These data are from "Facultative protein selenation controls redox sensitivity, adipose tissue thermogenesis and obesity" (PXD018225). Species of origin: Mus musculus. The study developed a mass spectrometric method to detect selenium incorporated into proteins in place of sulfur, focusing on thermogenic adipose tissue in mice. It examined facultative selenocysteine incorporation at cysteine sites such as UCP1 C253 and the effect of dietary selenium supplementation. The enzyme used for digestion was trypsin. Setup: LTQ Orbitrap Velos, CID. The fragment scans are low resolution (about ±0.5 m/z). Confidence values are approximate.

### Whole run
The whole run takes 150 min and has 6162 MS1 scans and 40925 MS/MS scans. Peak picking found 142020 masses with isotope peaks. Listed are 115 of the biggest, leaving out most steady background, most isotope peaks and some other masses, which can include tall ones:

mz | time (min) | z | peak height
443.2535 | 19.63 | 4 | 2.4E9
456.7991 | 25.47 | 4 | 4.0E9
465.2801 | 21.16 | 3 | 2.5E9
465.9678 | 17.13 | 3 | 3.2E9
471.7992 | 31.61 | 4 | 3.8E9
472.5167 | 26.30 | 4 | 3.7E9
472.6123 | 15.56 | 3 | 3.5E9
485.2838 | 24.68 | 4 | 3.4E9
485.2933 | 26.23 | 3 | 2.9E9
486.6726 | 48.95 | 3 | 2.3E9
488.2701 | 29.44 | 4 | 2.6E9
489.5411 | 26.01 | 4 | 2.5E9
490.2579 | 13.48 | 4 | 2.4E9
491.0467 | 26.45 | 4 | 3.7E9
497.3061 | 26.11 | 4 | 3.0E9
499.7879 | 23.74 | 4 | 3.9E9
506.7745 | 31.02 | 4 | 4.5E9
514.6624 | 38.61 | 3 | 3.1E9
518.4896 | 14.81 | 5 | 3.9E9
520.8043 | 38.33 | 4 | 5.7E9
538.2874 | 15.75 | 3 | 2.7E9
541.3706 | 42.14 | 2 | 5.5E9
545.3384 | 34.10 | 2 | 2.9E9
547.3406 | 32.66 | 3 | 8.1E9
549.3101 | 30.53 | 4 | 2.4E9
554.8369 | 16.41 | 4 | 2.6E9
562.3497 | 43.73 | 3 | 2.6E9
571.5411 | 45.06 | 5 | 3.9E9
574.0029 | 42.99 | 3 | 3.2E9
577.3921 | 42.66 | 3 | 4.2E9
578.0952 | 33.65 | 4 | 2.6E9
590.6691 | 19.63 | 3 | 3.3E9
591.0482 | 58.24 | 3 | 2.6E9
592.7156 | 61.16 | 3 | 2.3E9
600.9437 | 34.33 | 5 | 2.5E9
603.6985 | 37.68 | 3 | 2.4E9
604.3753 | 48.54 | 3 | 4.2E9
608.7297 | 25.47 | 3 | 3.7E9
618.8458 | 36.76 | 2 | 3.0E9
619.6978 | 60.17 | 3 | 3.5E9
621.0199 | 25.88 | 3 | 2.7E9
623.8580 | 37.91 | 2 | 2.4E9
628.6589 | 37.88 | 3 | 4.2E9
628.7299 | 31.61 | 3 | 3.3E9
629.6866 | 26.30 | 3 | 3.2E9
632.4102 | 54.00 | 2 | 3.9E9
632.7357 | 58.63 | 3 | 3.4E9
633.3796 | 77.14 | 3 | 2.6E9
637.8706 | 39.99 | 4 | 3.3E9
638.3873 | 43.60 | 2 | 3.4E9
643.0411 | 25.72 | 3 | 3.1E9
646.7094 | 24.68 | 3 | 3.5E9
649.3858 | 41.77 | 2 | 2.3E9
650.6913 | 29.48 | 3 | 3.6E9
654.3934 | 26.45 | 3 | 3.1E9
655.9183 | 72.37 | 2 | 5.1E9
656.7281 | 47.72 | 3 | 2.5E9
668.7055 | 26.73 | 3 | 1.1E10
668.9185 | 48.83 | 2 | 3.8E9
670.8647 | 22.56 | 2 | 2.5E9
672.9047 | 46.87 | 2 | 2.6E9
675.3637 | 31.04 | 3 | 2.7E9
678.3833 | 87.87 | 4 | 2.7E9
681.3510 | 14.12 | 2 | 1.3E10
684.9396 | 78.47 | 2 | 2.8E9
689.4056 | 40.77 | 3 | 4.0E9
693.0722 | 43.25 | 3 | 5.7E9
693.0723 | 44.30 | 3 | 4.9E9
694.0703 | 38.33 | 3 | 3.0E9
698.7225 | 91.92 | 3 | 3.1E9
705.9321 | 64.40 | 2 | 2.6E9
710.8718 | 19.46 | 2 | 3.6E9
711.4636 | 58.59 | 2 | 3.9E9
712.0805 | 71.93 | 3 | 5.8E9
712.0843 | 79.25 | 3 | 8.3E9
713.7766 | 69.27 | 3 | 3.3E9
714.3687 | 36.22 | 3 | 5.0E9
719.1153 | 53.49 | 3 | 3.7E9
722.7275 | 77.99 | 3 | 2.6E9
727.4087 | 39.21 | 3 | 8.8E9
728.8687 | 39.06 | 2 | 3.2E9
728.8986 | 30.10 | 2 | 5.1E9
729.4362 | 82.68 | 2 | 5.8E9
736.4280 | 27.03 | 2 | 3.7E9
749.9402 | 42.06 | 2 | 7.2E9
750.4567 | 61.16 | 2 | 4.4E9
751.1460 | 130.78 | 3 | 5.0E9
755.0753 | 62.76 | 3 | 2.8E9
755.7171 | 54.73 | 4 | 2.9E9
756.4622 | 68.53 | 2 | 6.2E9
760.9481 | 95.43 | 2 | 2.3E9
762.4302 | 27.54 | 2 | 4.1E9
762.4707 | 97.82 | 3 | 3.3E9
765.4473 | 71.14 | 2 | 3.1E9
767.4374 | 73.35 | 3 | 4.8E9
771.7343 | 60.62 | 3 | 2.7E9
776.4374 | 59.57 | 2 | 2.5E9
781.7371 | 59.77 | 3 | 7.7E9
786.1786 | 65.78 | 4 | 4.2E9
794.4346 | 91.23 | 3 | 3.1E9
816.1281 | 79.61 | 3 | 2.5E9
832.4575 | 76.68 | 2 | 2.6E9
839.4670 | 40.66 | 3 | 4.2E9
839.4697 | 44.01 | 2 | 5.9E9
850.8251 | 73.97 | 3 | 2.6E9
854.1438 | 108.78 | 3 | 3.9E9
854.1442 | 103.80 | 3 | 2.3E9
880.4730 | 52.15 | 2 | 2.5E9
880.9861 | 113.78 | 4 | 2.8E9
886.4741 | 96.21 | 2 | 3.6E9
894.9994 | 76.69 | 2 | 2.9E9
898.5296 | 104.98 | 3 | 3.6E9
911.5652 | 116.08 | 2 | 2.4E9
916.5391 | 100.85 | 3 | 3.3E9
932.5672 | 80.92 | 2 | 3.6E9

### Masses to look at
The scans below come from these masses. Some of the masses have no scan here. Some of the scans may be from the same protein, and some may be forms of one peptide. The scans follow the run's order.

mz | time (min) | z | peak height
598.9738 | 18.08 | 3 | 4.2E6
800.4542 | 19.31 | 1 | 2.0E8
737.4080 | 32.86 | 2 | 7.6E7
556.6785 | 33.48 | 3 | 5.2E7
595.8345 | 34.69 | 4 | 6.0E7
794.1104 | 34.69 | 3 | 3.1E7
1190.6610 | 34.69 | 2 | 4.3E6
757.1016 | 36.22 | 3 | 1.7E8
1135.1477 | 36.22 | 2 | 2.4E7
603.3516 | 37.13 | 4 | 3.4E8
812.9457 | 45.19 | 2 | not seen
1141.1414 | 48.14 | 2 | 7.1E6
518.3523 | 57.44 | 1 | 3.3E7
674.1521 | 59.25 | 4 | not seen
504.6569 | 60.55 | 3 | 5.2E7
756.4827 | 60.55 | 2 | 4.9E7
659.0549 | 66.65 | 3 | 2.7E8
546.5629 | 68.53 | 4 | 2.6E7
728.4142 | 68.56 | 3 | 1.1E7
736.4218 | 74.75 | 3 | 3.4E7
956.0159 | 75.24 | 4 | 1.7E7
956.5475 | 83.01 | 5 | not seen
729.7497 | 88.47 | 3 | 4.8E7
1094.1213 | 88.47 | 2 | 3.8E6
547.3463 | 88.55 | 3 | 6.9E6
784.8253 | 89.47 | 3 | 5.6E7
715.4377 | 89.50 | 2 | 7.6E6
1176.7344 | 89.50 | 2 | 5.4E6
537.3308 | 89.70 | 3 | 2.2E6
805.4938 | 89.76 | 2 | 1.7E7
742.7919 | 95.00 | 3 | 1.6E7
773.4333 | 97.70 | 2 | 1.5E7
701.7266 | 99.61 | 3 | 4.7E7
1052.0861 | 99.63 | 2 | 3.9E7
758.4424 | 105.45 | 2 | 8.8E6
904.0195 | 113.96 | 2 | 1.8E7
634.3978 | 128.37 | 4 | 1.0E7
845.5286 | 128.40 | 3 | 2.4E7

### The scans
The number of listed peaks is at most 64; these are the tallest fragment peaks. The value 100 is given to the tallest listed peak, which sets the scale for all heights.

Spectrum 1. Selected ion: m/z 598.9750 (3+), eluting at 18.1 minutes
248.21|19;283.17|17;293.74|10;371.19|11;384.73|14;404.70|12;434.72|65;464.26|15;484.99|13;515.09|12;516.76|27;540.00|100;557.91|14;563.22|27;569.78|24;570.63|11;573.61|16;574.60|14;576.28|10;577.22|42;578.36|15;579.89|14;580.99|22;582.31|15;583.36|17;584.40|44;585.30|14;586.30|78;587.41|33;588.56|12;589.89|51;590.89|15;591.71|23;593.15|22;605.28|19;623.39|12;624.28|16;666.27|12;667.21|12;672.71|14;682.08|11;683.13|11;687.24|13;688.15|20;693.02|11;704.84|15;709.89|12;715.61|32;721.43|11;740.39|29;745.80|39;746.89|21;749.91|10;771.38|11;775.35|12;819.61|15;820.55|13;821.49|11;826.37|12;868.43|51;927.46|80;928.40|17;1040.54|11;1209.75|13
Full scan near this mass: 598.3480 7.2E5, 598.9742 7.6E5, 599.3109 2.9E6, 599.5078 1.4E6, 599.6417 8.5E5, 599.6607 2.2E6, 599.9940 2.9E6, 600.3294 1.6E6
Peptide call: (tmt)-APVTC(nem)TPGQPGQER, good
From: Mitochondrial ribosome-associated GTPase 2 (Mtg2, A2AFK4)
Explained peaks: 586.30 = y5, 293.74 = y5++, 771.38 = y7, 868.43 = y8, 434.72 = y8++, 826.37 = b5, 927.46 = b6, 1209.75 = b9, 605.28 = b9++, 593.15 = p-H2O+++, 587.41 = y5 M+1, 928.40 = b6 M+1

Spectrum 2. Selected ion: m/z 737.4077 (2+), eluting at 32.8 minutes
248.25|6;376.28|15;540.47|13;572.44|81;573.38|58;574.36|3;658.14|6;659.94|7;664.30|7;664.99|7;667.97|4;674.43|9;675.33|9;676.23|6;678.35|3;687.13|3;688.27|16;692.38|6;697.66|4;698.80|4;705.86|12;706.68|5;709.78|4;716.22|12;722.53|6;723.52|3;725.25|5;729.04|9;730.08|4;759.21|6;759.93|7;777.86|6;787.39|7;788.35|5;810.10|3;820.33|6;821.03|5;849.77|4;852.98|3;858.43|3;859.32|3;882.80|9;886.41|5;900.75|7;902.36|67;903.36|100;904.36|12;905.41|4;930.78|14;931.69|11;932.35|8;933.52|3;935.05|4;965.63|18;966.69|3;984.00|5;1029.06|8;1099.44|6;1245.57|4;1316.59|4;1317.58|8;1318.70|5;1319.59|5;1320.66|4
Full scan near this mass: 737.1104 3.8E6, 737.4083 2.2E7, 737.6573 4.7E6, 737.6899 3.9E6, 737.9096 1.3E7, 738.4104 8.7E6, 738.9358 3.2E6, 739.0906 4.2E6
Peptide call: (tmt)-SC(nem)EIDPVK(tmt), good
From: Ras GTPase-activating protein 3 (Rasa3, Q60790) (or a close relative)
Explained peaks: 376.28 = y1, 572.44 = y3, 674.43 = b3, 787.39 = b4, 902.36 = b5

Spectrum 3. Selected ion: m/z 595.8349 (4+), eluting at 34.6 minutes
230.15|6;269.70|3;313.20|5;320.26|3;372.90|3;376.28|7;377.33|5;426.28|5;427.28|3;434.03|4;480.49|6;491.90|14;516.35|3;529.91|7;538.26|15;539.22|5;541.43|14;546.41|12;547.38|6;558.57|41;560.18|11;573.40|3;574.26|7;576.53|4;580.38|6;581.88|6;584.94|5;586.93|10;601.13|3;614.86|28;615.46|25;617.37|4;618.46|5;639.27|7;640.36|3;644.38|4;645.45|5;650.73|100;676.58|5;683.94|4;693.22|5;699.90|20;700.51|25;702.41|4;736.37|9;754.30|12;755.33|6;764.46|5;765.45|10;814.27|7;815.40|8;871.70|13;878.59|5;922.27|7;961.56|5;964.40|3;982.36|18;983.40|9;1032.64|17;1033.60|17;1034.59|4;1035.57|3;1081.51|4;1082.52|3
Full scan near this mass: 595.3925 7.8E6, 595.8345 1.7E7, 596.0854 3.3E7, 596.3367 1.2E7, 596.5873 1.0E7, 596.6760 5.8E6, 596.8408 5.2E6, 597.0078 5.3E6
Peptide call: (tmt)-K(tmt)TTGLVGLAVC(nem)DTPHER, firm
From: NADH dehydrogenase [ubiquinone] 1 alpha subcomplex subunit 5 (Ndufa5, Q9CPP6)
Explained peaks: 538.26 = y4, 639.27 = y5, 754.30 = y6, 982.36 = y7, 491.90 = y7++, 1081.51 = y8, 541.43 = y8++, 558.57 = b7++, 614.86 = b8++, 650.73 = b9++, 699.90 = b10++, 871.70 = b12++, 964.40 = y7-H2O, 736.37 = b16+++ or y6-H2O, 539.22 = y4 M+1, 640.36 = y5 M+1, 755.33 = y6 M+1, 983.40 = y7 M+1, 1082.52 = y8 M+1

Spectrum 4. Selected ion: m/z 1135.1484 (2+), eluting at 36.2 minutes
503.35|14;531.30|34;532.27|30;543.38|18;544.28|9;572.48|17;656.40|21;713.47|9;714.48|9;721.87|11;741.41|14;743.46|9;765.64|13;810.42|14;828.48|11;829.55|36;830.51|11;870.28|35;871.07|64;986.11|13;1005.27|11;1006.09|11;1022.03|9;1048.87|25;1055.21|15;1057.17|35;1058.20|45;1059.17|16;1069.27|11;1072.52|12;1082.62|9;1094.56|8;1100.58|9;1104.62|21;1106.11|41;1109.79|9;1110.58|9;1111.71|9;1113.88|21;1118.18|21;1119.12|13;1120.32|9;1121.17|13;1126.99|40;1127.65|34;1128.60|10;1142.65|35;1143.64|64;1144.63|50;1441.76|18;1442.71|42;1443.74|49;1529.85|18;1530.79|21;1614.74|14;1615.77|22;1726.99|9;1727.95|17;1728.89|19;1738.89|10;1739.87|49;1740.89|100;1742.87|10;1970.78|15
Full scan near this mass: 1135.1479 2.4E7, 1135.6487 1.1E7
Peptide call: (tmt)-ATEPLSPSDK(tmt)ELPLASR, good
From: ATP-dependent RNA helicase SUPV3L1, mitochondrial (Supv3l1, Q80YD1)
Explained peaks: 543.38 = y5, 656.40 = y6, 1142.65 = y8, 1441.76 = y11, 1738.89 = y14, 870.28 = y14++, 531.30 = b3, 741.41 = b5, 828.48 = b6, 1127.65 = b9, 1726.99 = b12, 810.42 = b6-H2O, 503.35 = a3, 713.47 = a5, 1126.99 = p-NH3++, 1128.60 = b9 M+1

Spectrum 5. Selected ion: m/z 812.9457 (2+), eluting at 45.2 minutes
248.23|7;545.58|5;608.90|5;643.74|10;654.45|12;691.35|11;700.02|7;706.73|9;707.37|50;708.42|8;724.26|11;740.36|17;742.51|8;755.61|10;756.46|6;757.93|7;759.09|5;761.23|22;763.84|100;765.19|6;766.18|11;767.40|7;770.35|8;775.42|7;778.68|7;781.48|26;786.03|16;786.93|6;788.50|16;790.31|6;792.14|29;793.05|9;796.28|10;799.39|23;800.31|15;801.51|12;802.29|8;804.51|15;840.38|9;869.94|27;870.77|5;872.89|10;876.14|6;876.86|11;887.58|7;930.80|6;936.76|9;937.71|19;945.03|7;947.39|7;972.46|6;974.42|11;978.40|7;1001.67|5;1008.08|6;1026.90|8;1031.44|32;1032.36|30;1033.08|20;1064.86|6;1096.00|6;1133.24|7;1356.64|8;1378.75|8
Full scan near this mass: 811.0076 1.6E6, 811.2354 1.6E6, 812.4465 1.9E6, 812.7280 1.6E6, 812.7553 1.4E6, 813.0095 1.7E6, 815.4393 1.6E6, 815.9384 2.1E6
Peptide call: not identified

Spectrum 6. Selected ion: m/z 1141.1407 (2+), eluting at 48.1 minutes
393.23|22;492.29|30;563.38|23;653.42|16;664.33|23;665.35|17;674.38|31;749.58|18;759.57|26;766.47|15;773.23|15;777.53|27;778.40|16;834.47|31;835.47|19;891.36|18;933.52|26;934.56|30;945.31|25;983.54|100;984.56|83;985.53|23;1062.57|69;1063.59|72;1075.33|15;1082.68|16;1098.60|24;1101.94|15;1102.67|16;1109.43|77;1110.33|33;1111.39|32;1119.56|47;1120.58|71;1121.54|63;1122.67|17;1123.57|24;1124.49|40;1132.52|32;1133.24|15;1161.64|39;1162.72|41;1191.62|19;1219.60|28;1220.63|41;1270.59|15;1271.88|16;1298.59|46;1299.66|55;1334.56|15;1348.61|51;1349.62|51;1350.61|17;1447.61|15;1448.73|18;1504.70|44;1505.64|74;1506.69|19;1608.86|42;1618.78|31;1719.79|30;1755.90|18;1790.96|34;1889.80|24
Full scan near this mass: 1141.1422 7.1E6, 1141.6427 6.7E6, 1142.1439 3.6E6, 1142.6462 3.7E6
Peptide call: (tmt)-YVATLGVEVHPLVFHTNR, firm
From: GTP-binding nuclear protein Ran (Ran, P62827)
Explained peaks: 674.38 = y5, 773.23 = y6, 983.54 = y8, 1120.58 = y9, 1219.60 = y10, 1348.61 = y11, 1447.61 = y12, 1504.70 = y13, 945.31 = y17++, 393.23 = b1, 492.29 = b2, 563.38 = b3, 664.33 = b4, 777.53 = b5, 834.47 = b6, 933.52 = b7, 1062.57 = b8, 1161.64 = b9, 1298.59 = b10, 759.57 = b5-H2O, 1132.52 = p-H2O++, 778.40 = b5 M+1, 835.47 = b6 M+1, 1121.54 = y9 M+1, 1349.62 = y11 M+1

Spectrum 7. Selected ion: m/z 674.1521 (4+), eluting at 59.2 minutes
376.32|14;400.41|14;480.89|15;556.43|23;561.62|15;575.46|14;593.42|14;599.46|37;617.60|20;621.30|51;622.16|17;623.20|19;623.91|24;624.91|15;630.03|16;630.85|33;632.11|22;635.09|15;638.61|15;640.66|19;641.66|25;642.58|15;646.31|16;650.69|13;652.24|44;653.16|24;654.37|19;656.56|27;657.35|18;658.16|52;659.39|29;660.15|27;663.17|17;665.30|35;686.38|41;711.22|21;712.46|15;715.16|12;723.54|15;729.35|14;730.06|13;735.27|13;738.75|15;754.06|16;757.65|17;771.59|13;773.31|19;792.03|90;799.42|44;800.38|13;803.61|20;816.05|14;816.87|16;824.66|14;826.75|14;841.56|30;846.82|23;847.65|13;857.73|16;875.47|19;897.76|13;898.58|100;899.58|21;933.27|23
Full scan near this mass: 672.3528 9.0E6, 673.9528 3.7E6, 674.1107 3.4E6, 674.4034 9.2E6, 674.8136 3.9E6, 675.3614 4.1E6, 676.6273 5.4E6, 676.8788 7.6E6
Peptide call: (tmt)-QLTNLVNVC(nem)LGSHINK(tmt)K(tmt), firm
From: Syndetin (Vps50, Q8CI71)
Explained peaks: 376.32 = y1, 621.30 = y7++, 792.03 = y9++, 841.56 = y10++, 599.46 = y11+++, 686.38 = b4, 556.43 = b8++, 799.42 = b5 or b12++, 898.58 = b6 or y11++

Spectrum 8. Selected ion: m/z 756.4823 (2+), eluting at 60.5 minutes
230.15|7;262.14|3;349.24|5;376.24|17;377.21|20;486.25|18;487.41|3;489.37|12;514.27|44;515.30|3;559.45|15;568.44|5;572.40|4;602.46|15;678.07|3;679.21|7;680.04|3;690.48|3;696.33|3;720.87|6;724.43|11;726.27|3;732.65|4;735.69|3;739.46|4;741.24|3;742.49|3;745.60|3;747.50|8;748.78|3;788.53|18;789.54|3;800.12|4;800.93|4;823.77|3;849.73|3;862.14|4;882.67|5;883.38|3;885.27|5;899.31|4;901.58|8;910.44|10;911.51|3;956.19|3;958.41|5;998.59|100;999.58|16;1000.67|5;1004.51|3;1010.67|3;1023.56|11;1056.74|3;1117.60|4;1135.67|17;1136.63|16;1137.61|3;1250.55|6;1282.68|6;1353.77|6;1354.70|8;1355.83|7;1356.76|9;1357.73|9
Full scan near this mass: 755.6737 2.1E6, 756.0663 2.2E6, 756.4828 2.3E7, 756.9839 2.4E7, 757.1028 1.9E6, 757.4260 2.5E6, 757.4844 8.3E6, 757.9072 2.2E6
Peptide call: (tmt)-FHPLWLIK(tmt), firm
From: Phenylalanine--tRNA ligase, mitochondrial (Fars2, Q99M01)
Explained peaks: 376.24 = y1, 489.37 = y2, 602.46 = y3, 788.53 = y4, 901.58 = y5, 998.59 = y6, 1135.67 = y7, 568.44 = y7++, 377.21 = b1, 514.27 = b2, 724.43 = b4, 910.44 = b5, 1023.56 = b6, 349.24 = a1, 486.25 = a2, 747.50 = p-H2O++, 515.30 = b2 M+1, 789.54 = y4 M+1, 911.51 = b5 M+1, 999.58 = y6 M+1

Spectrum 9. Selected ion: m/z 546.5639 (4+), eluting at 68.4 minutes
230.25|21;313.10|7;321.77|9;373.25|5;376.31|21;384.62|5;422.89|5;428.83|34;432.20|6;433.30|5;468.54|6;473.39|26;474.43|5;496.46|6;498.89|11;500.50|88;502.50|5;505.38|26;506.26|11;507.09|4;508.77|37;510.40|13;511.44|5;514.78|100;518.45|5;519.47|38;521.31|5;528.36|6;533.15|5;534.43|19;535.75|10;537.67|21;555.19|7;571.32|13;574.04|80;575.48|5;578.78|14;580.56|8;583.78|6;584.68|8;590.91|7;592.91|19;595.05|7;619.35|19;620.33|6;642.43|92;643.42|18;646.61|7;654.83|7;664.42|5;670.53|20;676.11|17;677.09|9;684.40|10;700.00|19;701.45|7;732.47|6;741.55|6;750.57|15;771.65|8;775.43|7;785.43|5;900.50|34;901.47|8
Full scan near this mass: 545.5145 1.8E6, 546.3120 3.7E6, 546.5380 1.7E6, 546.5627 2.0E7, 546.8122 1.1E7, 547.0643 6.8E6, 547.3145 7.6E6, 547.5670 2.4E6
Peptide call: (tmt)-IC(nem)LTDHFK(tmt)PLWAR, firm
From: Ubiquitin-fold modifier-conjugating enzyme 1 (Ufc1, Q9CR09)
Explained peaks: 432.20 = y3, 642.43 = y5, 321.77 = y5++, 500.50 = y6++, 574.04 = y7++, 428.83 = y8+++, 700.00 = y9++, 750.57 = y10++, 571.32 = b2, 684.40 = b3, 785.43 = b4, 900.50 = b5, 519.47 = b6++, 592.91 = b7++, 771.65 = b8++, 514.78 = b8+++, 670.53 = b12+++, 528.36 = y4-NH3, 510.40 = b6-H2O++, 643.42 = y5 M+1, 901.47 = b5 M+1

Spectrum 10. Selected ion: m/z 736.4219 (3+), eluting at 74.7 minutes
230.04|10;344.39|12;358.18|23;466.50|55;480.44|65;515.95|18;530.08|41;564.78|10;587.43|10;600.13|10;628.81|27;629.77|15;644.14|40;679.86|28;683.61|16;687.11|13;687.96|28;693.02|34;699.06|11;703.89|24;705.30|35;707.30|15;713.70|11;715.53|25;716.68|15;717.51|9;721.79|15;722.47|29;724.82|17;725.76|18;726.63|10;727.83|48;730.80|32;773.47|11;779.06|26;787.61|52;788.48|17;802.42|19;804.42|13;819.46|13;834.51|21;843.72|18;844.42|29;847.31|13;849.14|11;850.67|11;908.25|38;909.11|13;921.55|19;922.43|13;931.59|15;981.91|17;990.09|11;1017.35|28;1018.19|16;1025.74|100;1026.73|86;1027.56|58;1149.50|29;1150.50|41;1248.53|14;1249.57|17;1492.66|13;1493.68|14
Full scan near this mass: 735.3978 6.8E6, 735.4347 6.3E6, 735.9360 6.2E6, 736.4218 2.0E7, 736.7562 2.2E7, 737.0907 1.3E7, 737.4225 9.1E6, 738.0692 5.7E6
Peptide call: (tmt)-K(tmt)QPFVC(nem)SSLLQFAR, firm
From: ATP-dependent RNA helicase SUPV3L1, mitochondrial (Supv3l1, Q80YD1)
Explained peaks: 834.51 = y7, 921.55 = y8, 1149.50 = y9, 1248.53 = y10, 1492.66 = y12, 587.43 = b1, 715.53 = b2, 358.18 = b2++, 480.44 = b4++, 530.08 = b5++, 644.14 = b6++, 787.61 = b9++, 844.42 = b10++, 908.25 = b11++, 981.91 = b12++, 1017.35 = b13++, 931.59 = a4, 716.68 = b2 M+1, 922.43 = y8 M+1, 1493.68 = y12 M+1

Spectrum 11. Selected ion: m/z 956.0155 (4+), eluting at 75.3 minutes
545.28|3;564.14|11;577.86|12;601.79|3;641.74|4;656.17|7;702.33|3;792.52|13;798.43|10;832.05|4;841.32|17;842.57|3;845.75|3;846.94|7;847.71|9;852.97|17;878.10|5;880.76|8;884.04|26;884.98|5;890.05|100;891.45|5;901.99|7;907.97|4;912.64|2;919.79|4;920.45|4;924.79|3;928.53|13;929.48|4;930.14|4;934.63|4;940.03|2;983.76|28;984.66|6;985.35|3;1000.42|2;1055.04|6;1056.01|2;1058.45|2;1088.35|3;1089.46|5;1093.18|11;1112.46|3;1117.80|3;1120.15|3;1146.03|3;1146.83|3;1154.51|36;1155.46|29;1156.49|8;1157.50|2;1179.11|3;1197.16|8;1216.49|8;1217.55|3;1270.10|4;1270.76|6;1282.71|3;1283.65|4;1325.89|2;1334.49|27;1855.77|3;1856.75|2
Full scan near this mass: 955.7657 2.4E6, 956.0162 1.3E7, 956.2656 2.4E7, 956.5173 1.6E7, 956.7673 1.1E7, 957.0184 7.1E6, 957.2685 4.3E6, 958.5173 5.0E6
Peptide call: (tmt)-SIGIQK(tmt)PVGHVDIYPNGGTFQPGC(nem)NIGEAIR, firm
From: Lipoprotein lipase (Lpl, P11152)
Explained peaks: 545.28 = y5, 1000.42 = y8, 1154.51 = y10, 577.86 = y10++, 1282.71 = y11, 1855.77 = y17, 928.53 = y17++, 847.71 = y23+++, 880.76 = y24+++, 845.75 = b12++, 983.76 = b14++, 1117.80 = b17++, 1197.16 = b19++, 798.43 = b19+++, 1334.49 = b21++, 890.05 = b21+++, 1093.18 = b26+++, 1216.49 = b30+++, 884.04 = b21-H2O+++, 1155.46 = y10 M+1, 1856.75 = y17 M+1

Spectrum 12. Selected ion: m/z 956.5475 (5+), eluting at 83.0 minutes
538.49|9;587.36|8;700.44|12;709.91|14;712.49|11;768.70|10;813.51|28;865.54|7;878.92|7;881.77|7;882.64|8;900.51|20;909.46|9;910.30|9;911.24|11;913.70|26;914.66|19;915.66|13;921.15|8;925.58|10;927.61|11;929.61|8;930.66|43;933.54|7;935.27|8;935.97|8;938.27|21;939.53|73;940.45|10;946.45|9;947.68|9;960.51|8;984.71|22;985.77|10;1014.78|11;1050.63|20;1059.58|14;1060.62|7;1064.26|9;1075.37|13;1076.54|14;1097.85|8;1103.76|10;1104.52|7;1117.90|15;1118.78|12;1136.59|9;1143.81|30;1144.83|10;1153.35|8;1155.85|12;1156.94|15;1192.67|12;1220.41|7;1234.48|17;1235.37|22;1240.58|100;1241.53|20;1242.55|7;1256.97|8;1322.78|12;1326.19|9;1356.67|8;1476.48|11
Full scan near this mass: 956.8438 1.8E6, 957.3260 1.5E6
Peptide call: (tmt)-APNTSLFVPLTVK(tmt)PQGPSADGDVGAELTRPLDK(tmt)NEVK(tmt) as its M+1 isotope, good / (tmt)-APNTSLFVPLTVK(tmt)PQGPSADGDVGAELTRPLDK(tmt)N(deam)EVK(tmt), speculative
A deamidated peptide is hard to tell from a heavier isotope of the unmodified one.
From: ATP-dependent RNA helicase SUPV3L1, mitochondrial (Supv3l1, Q80YD1)
Explained peaks (best match): 538.49 = y5++, 1014.78 = y14++, 1064.26 = y15++, 1476.48 = y24++, 984.71 = y24+++, 1322.78 = y31+++, 700.44 = b5, 813.51 = b6, 960.51 = b7, 1059.58 = b8, 587.36 = y3-NH3, 1103.76 = b17++ or y25+++, 1240.58 = b20++ or y29+++, 1326.19 = b22++ or y21-H2O++, 1060.62 = b8 M+1

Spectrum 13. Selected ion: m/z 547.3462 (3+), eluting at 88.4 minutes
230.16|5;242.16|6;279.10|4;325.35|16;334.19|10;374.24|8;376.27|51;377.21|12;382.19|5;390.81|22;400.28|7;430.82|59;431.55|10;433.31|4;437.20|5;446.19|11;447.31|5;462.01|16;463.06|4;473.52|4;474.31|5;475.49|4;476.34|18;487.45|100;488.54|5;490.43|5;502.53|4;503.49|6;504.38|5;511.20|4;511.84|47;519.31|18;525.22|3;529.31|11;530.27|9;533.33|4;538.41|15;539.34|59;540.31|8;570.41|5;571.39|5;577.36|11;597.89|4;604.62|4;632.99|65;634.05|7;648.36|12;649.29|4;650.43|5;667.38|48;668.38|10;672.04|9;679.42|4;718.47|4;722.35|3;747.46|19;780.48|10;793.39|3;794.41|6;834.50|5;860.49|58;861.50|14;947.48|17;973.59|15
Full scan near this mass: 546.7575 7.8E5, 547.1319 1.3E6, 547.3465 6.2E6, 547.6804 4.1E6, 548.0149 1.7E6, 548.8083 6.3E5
Peptide call: (tmt)-LYQLLIQYK(tmt), firm
From: Regulator of microtubule dynamics protein 1 (Rmdn1, Q9DCV4)
Explained peaks: 376.27 = y1, 539.34 = y2, 667.38 = y3, 334.19 = y3++, 780.48 = y4, 390.81 = y4++, 747.46 = b4, 374.24 = b4++, 860.49 = b5, 430.82 = b5++, 973.59 = b6, 487.45 = b6++, 632.99 = b8++, 377.21 = y1 M+1, 540.31 = y2 M+1, 668.38 = y3 M+1, 861.50 = b5 M+1

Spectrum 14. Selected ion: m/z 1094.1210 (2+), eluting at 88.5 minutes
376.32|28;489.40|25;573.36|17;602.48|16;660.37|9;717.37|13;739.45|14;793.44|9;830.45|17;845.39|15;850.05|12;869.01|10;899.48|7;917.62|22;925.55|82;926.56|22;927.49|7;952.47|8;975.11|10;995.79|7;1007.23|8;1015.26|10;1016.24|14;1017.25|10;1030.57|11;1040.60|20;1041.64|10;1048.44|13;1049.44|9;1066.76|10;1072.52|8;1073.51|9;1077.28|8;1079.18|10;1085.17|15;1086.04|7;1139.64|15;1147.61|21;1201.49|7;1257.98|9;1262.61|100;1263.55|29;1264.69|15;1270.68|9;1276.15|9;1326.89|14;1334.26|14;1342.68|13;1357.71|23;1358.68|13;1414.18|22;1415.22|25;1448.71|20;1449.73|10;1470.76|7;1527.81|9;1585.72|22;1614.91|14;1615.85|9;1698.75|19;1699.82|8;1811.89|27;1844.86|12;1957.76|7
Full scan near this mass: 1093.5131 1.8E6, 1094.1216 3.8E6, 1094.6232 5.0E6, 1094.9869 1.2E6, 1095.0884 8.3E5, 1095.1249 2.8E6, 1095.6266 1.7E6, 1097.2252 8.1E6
Peptide call: (tmt)-LTESGLSMVDWHLIK(tmt), firm
From: Heme A synthase COX15 (Cox15, Q8BJ03)
Explained peaks: 376.32 = y1, 489.40 = y2, 602.48 = y3, 739.45 = y4, 925.55 = y5, 1040.60 = y6, 1139.64 = y7, 1270.68 = y8, 1357.71 = y9, 1470.76 = y10, 1527.81 = y11, 1614.91 = y12, 1844.86 = y14, 573.36 = b3, 660.37 = b4, 717.37 = b5, 830.45 = b6, 917.62 = b7, 1048.44 = b8, 1147.61 = b9, 1262.61 = b10, 1448.71 = b11, 1585.72 = b12, 793.44 = b12++, 1698.75 = b13, 850.05 = b13++, 1811.89 = b14, 899.48 = b7-H2O, 1030.57 = b8-H2O, 1085.17 = p-H2O++, 926.56 = y5 M+1, 1041.64 = y6 M+1, 1049.44 = b8 M+1, 1263.55 = b10 M+1, 1358.68 = y9 M+1, 1449.73 = b11 M+1, 1615.85 = y12 M+1, 1699.82 = b13 M+1

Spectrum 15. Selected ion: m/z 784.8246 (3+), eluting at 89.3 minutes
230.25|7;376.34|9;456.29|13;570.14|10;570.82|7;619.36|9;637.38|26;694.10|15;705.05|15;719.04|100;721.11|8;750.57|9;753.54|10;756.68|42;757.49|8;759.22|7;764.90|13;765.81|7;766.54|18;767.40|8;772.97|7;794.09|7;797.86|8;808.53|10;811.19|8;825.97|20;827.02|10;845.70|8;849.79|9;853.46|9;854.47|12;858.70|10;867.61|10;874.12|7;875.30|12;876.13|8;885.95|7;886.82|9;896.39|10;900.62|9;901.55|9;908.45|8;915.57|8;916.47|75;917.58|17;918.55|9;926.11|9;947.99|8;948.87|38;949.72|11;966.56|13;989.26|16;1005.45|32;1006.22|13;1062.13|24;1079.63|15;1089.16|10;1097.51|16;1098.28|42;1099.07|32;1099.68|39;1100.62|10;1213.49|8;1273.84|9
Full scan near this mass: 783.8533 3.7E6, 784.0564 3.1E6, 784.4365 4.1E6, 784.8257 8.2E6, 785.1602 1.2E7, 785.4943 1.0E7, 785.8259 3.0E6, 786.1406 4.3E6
Peptide call: (tmt)-IIFYSLIK(tmt)PSINEK(tmt), firm
From: ATP-dependent RNA helicase SUPV3L1, mitochondrial (Supv3l1, Q80YD1)
Explained peaks: 376.34 = y1, 619.36 = y3, 916.47 = y6, 1273.84 = y7, 637.38 = y7++, 694.10 = y8++, 750.57 = y9++, 794.09 = y10++, 948.87 = y12++, 1005.45 = y13++, 456.29 = b2, 766.54 = b4, 853.46 = b5, 966.56 = b6, 1079.63 = b7, 719.04 = b8++, 811.19 = b10++, 867.61 = b11++, 989.26 = b13++, 858.70 = b11-H2O++, 915.57 = b12-H2O++, 917.58 = y6 M+1

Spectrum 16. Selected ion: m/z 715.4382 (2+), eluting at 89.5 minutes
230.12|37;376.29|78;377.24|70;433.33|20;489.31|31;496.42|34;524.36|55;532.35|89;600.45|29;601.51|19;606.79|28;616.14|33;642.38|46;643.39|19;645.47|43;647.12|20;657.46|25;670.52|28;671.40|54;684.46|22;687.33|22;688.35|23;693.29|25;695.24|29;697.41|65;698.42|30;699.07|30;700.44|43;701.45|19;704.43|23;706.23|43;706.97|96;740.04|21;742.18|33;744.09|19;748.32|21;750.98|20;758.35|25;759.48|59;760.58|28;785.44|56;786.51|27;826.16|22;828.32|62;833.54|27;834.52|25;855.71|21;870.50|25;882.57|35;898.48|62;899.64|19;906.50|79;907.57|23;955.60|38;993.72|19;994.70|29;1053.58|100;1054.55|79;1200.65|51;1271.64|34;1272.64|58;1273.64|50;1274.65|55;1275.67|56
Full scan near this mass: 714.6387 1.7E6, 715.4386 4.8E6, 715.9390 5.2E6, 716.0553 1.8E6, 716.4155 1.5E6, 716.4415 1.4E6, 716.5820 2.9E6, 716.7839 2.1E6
Peptide call: (tmt)-FFFNLGVK(tmt), firm
From: OTU domain-containing protein 4 (Otud4, B2RRE7)
Explained peaks: 376.29 = y1, 532.35 = y3, 645.47 = y4, 759.48 = y5, 906.50 = y6, 1053.58 = y7, 524.36 = b2, 671.40 = b3, 785.44 = b4, 898.48 = b5, 955.60 = b6, 496.42 = a2, 870.50 = a5, 706.23 = p-H2O++, 760.58 = y5 M+1, 786.51 = b4 M+1, 899.64 = b5 M+1, 907.57 = y6 M+1

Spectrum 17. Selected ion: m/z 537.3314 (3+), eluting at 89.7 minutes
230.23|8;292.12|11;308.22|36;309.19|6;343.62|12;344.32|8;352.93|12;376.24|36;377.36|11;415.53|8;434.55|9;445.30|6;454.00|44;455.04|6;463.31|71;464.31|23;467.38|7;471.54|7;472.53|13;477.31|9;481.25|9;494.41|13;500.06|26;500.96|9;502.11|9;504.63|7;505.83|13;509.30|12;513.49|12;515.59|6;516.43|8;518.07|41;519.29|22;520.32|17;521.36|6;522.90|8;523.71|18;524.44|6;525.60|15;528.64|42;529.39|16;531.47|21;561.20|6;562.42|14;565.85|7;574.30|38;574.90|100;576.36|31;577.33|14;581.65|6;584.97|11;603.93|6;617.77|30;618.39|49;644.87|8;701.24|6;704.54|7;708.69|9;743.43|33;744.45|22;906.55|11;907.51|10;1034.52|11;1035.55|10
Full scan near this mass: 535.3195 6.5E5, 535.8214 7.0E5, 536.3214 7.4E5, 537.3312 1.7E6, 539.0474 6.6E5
Peptide call: (tmt)-LTWLYQLSK(tmt), firm
From: Cullin-1 (Cul1, Q9WTX6)
Explained peaks: 376.24 = y1, 463.31 = y2, 576.36 = y3, 704.54 = y4, 352.93 = y4++, 434.55 = y5++, 743.43 = b4, 906.55 = b5, 454.00 = b5++, 1034.52 = b6, 518.07 = b6++, 574.30 = b7++, 617.77 = b8++, 531.47 = p-H2O+++, 377.36 = y1 M+1, 464.31 = y2 M+1, 577.33 = y3 M+1

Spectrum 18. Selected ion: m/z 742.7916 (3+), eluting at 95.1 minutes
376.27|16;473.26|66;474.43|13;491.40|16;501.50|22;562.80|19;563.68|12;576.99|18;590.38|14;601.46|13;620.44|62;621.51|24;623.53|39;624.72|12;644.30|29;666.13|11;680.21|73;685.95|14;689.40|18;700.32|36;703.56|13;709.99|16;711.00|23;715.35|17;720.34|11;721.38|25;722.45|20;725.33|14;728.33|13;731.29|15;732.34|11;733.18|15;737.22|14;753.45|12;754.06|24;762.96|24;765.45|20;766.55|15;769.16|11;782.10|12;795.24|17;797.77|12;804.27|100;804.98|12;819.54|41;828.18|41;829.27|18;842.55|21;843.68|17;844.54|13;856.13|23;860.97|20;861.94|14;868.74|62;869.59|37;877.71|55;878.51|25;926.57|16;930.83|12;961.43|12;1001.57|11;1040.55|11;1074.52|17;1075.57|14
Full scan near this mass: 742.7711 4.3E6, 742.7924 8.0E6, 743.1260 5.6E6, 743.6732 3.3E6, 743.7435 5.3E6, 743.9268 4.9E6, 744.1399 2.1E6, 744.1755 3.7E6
Peptide call: (tmt)-K(tmt)EATLPFLFTPFK(tmt), firm
From: GPI ethanolamine phosphate transferase 1 (Pign, Q9R1S3)
Explained peaks: 376.27 = y1, 620.44 = y3, 721.38 = y4, 868.74 = y5, 491.40 = y6++, 1001.57 = b5, 501.50 = b5++, 623.53 = b7++, 680.21 = b8++, 753.45 = b9++, 804.27 = b10++, 621.51 = y3 M+1, 869.59 = y5 M+1

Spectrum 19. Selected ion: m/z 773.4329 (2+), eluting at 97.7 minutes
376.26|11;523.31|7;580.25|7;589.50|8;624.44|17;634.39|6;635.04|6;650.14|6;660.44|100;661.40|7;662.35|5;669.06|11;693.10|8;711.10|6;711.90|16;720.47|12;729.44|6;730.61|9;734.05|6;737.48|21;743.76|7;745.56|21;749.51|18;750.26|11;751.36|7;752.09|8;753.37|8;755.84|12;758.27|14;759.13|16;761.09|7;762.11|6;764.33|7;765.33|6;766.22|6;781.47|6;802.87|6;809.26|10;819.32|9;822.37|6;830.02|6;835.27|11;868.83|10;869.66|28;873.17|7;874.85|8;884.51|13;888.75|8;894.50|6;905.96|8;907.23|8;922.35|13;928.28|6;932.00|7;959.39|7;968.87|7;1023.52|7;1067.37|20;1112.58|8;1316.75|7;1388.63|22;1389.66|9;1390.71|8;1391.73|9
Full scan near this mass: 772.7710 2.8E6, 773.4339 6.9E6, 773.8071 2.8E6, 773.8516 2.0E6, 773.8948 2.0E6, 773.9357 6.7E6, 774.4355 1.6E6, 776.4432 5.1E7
Peptide call: (tmt)-GFC(nem)FITFK(tmt), firm
From: Heterogeneous nuclear ribonucleoprotein D0 (Hnrnpd, Q60668)
Explained peaks: 376.26 = y1, 523.31 = y2, 624.44 = y3, 737.48 = y4, 884.51 = y5, 1112.58 = y6, 809.26 = b4, 922.35 = b5, 1023.52 = b6, 720.47 = y4-NH3, 634.39 = a3, 894.50 = a5

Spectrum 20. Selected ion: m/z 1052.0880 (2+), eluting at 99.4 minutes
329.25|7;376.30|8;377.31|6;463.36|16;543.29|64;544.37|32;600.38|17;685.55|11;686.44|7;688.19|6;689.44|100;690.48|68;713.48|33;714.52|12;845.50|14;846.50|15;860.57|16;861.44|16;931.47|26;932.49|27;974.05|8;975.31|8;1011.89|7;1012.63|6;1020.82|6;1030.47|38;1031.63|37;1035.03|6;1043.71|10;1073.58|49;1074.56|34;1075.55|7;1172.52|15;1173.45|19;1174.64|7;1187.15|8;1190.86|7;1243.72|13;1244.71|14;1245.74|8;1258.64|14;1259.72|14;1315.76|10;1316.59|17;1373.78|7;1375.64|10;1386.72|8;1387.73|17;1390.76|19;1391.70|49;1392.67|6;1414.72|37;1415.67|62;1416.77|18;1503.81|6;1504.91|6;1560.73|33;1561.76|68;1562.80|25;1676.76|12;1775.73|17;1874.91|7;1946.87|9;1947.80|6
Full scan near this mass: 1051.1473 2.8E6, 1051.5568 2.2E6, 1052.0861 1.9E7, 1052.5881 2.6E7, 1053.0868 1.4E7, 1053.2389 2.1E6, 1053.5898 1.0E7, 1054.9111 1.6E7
Peptide call: (tmt)-VVDGIFAVC(nem)GVPESK(tmt), firm
From: Histidine--tRNA ligase, mitochondrial (Hars2, Q99KK9)
Explained peaks: 376.30 = y1, 463.36 = y2, 689.44 = y4, 845.50 = y6, 1073.58 = y7, 1172.52 = y8, 1243.72 = y9, 1390.76 = y10, 1503.81 = y11, 1560.73 = y12, 329.25 = b1, 543.29 = b3, 600.38 = b4, 713.48 = b5, 860.57 = b6, 931.47 = b7, 1258.64 = b9, 1315.76 = b10, 1414.72 = b11, 1373.78 = y10-NH3, 1012.63 = b8-H2O, 685.55 = a5, 1386.72 = a11, 714.52 = b5 M+1, 1074.56 = y7 M+1, 1259.72 = b9 M+1, 1504.91 = y11 M+1

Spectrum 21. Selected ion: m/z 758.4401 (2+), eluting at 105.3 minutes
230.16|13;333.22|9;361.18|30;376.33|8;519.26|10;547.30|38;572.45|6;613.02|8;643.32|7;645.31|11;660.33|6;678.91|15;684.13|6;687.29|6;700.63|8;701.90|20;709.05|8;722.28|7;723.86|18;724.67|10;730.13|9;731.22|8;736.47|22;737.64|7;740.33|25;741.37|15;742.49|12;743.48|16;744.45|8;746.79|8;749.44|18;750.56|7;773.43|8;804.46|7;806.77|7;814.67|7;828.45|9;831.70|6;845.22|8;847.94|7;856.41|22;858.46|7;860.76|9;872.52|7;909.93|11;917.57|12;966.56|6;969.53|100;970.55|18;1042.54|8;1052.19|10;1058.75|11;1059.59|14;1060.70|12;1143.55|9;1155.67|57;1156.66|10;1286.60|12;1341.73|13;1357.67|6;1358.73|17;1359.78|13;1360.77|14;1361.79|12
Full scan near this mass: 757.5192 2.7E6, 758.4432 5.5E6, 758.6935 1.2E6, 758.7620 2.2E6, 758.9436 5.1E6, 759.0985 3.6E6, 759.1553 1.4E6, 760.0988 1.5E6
Peptide call: (tmt)-MWPVLWTVVR, firm
From: Small integral membrane protein 12 (Smim12, Q78RX3)
Explained peaks: 660.33 = y5, 773.43 = y6, 872.52 = y7, 969.53 = y8, 1155.67 = y9, 361.18 = b1, 547.30 = b2, 743.48 = b4, 856.41 = b5, 1042.54 = b6, 1143.55 = b7, 1341.73 = b9, 643.32 = y5-NH3, 333.22 = a1, 519.26 = a2, 828.45 = a5, 749.44 = p-H2O++, 744.45 = b4 M+1, 970.55 = y8 M+1, 1156.66 = y9 M+1

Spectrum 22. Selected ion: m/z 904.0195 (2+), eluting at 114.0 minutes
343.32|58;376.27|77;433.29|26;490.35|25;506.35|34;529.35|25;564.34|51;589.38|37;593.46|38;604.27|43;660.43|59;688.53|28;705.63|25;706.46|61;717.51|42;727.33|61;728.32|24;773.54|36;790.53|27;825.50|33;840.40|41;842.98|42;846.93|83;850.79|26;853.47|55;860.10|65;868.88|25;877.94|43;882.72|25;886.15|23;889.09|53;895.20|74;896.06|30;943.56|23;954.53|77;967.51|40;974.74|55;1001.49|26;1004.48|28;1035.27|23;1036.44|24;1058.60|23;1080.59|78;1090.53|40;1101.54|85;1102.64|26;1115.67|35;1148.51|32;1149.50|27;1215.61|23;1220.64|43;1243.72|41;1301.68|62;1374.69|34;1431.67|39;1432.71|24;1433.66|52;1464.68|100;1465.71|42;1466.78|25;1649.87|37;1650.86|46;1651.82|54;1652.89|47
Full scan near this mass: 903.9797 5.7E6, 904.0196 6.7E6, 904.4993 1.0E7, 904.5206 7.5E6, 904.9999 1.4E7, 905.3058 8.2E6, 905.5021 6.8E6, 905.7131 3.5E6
Peptide call: (tmt)-IYSLFNLYMGK(tmt), firm
From: Ras GTPase-activating protein 3 (Rasa3, Q60790)
Explained peaks: 376.27 = y1, 433.29 = y2, 564.34 = y3, 727.33 = y4, 840.40 = y5, 954.53 = y6, 1101.54 = y7, 1301.68 = y9, 1464.68 = y10, 343.32 = b1, 506.35 = b2, 593.46 = b3, 706.46 = b4, 853.47 = b5, 967.51 = b6, 1080.59 = b7, 1243.72 = b8, 1374.69 = b9, 1431.67 = b10, 688.53 = b4-H2O, 895.20 = p-H2O++, 728.32 = y4 M+1, 1102.64 = y7 M+1, 1432.71 = b10 M+1, 1465.71 = y10 M+1

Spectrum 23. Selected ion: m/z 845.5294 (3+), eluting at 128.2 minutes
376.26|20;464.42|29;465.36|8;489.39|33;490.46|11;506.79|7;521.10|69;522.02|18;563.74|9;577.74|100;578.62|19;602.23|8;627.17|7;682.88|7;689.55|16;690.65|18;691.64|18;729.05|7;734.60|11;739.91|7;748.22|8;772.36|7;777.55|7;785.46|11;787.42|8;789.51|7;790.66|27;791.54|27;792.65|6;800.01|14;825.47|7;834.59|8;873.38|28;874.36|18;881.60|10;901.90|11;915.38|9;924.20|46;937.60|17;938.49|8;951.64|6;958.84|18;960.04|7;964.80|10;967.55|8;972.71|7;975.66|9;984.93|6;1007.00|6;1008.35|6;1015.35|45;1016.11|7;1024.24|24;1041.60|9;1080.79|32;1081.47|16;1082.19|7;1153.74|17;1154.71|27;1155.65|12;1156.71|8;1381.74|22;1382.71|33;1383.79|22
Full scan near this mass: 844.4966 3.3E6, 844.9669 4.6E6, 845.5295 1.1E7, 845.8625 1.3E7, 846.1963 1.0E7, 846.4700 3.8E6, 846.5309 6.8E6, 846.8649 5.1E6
Peptide call: (tmt)-K(tmt)VLQIIPESMFTSLLK(tmt), firm
From: WASH complex subunit 5 (Washc5, Q8C2E7)
Explained peaks: 376.26 = y1, 489.39 = y2, 689.55 = y4, 937.60 = y6, 1381.74 = y10, 748.22 = y11++, 464.42 = b4++, 521.10 = b5++, 1153.74 = b6, 690.65 = b8++, 873.38 = b11++, 967.55 = b13++, 790.66 = y5 or b10-H2O++, 490.46 = y2 M+1, 938.49 = y6 M+1

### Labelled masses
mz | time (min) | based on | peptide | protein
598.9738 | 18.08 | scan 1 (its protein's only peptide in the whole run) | (tmt)-APVTC(nem)TPGQPGQER | Mtg2 (rests on one peptide)
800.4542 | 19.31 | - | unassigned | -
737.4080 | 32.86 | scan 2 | (tmt)-SC(nem)EIDPVK(tmt) | Rasa3 (or a close relative)
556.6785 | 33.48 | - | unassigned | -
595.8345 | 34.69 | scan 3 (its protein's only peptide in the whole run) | (tmt)-K(tmt)TTGLVGLAVC(nem)DTPHER | Ndufa5 (rests on one peptide)
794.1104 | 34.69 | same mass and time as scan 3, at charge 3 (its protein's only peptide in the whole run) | (tmt)-K(tmt)TTGLVGLAVC(nem)DTPHER | Ndufa5 (rests on one peptide)
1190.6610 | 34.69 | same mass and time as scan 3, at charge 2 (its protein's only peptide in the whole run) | (tmt)-K(tmt)TTGLVGLAVC(nem)DTPHER | Ndufa5 (rests on one peptide)
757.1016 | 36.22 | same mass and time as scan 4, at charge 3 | (tmt)-ATEPLSPSDK(tmt)ELPLASR | Supv3l1
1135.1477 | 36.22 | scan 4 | (tmt)-ATEPLSPSDK(tmt)ELPLASR | Supv3l1
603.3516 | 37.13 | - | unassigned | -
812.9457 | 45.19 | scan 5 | unassigned | -
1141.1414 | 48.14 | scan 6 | (tmt)-YVATLGVEVHPLVFHTNR | Ran
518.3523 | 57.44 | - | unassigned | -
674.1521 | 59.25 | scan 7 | (tmt)-QLTNLVNVC(nem)LGSHINK(tmt)K(tmt) | Vps50
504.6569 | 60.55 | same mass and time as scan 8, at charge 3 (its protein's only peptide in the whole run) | (tmt)-FHPLWLIK(tmt) | Fars2 (rests on one peptide)
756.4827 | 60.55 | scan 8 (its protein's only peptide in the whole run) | (tmt)-FHPLWLIK(tmt) | Fars2 (rests on one peptide)
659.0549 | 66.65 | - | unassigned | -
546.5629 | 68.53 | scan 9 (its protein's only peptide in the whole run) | (tmt)-IC(nem)LTDHFK(tmt)PLWAR | Ufc1 (rests on one peptide)
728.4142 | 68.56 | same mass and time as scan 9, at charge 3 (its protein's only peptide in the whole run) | (tmt)-IC(nem)LTDHFK(tmt)PLWAR | Ufc1 (rests on one peptide)
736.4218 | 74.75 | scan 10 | (tmt)-K(tmt)QPFVC(nem)SSLLQFAR | Supv3l1
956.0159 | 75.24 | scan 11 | (tmt)-SIGIQK(tmt)PVGHVDIYPNGGTFQPGC(nem)NIGEAIR | Lpl
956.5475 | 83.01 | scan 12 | (tmt)-APNTSLFVPLTVK(tmt)PQGPSADGDVGAELTRPLDK(tmt)NEVK(tmt) as its M+1 isotope | Supv3l1
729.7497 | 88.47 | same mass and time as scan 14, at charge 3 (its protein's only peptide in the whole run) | (tmt)-LTESGLSMVDWHLIK(tmt) | Cox15 (rests on one peptide)
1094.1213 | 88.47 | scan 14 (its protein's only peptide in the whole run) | (tmt)-LTESGLSMVDWHLIK(tmt) | Cox15 (rests on one peptide)
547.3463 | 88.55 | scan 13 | (tmt)-LYQLLIQYK(tmt) | Rmdn1
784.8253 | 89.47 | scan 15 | (tmt)-IIFYSLIK(tmt)PSINEK(tmt) | Supv3l1
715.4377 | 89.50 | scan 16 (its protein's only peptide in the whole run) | (tmt)-FFFNLGVK(tmt) | Otud4 (rests on one peptide)
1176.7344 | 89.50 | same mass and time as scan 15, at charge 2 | (tmt)-IIFYSLIK(tmt)PSINEK(tmt) | Supv3l1
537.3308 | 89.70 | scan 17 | (tmt)-LTWLYQLSK(tmt) | Cul1
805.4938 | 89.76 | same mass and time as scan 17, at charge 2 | (tmt)-LTWLYQLSK(tmt) | Cul1
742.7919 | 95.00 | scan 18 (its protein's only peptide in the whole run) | (tmt)-K(tmt)EATLPFLFTPFK(tmt) | Pign (rests on one peptide)
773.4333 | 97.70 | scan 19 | (tmt)-GFC(nem)FITFK(tmt) | Hnrnpd
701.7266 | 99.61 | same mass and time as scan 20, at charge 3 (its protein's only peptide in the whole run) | (tmt)-VVDGIFAVC(nem)GVPESK(tmt) | Hars2 (rests on one peptide)
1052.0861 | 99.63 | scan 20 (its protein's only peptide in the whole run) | (tmt)-VVDGIFAVC(nem)GVPESK(tmt) | Hars2 (rests on one peptide)
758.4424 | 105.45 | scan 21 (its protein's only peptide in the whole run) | (tmt)-MWPVLWTVVR | Smim12 (rests on one peptide)
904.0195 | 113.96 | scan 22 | (tmt)-IYSLFNLYMGK(tmt) | Rasa3
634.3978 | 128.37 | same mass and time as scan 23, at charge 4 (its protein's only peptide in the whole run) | (tmt)-K(tmt)VLQIIPESMFTSLLK(tmt) | Washc5 (rests on one peptide)
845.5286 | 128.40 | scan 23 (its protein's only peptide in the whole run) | (tmt)-K(tmt)VLQIIPESMFTSLLK(tmt) | Washc5 (rests on one peptide)

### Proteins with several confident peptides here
- Scans 2 and 22: 2 peptides of Ras GTPase-activating protein 3 (Rasa3, Q60790). These scans cover residues 409-416 and 733-743 of its 834 residues. 1 of the peptides could also come from a close relative.
- Scans 4, 10, 12 and 15: 4 peptides of ATP-dependent RNA helicase SUPV3L1, mitochondrial (Supv3l1, Q80YD1). These scans cover residues 58-94, 438-451, 582-595 and 720-736 of its 779 residues.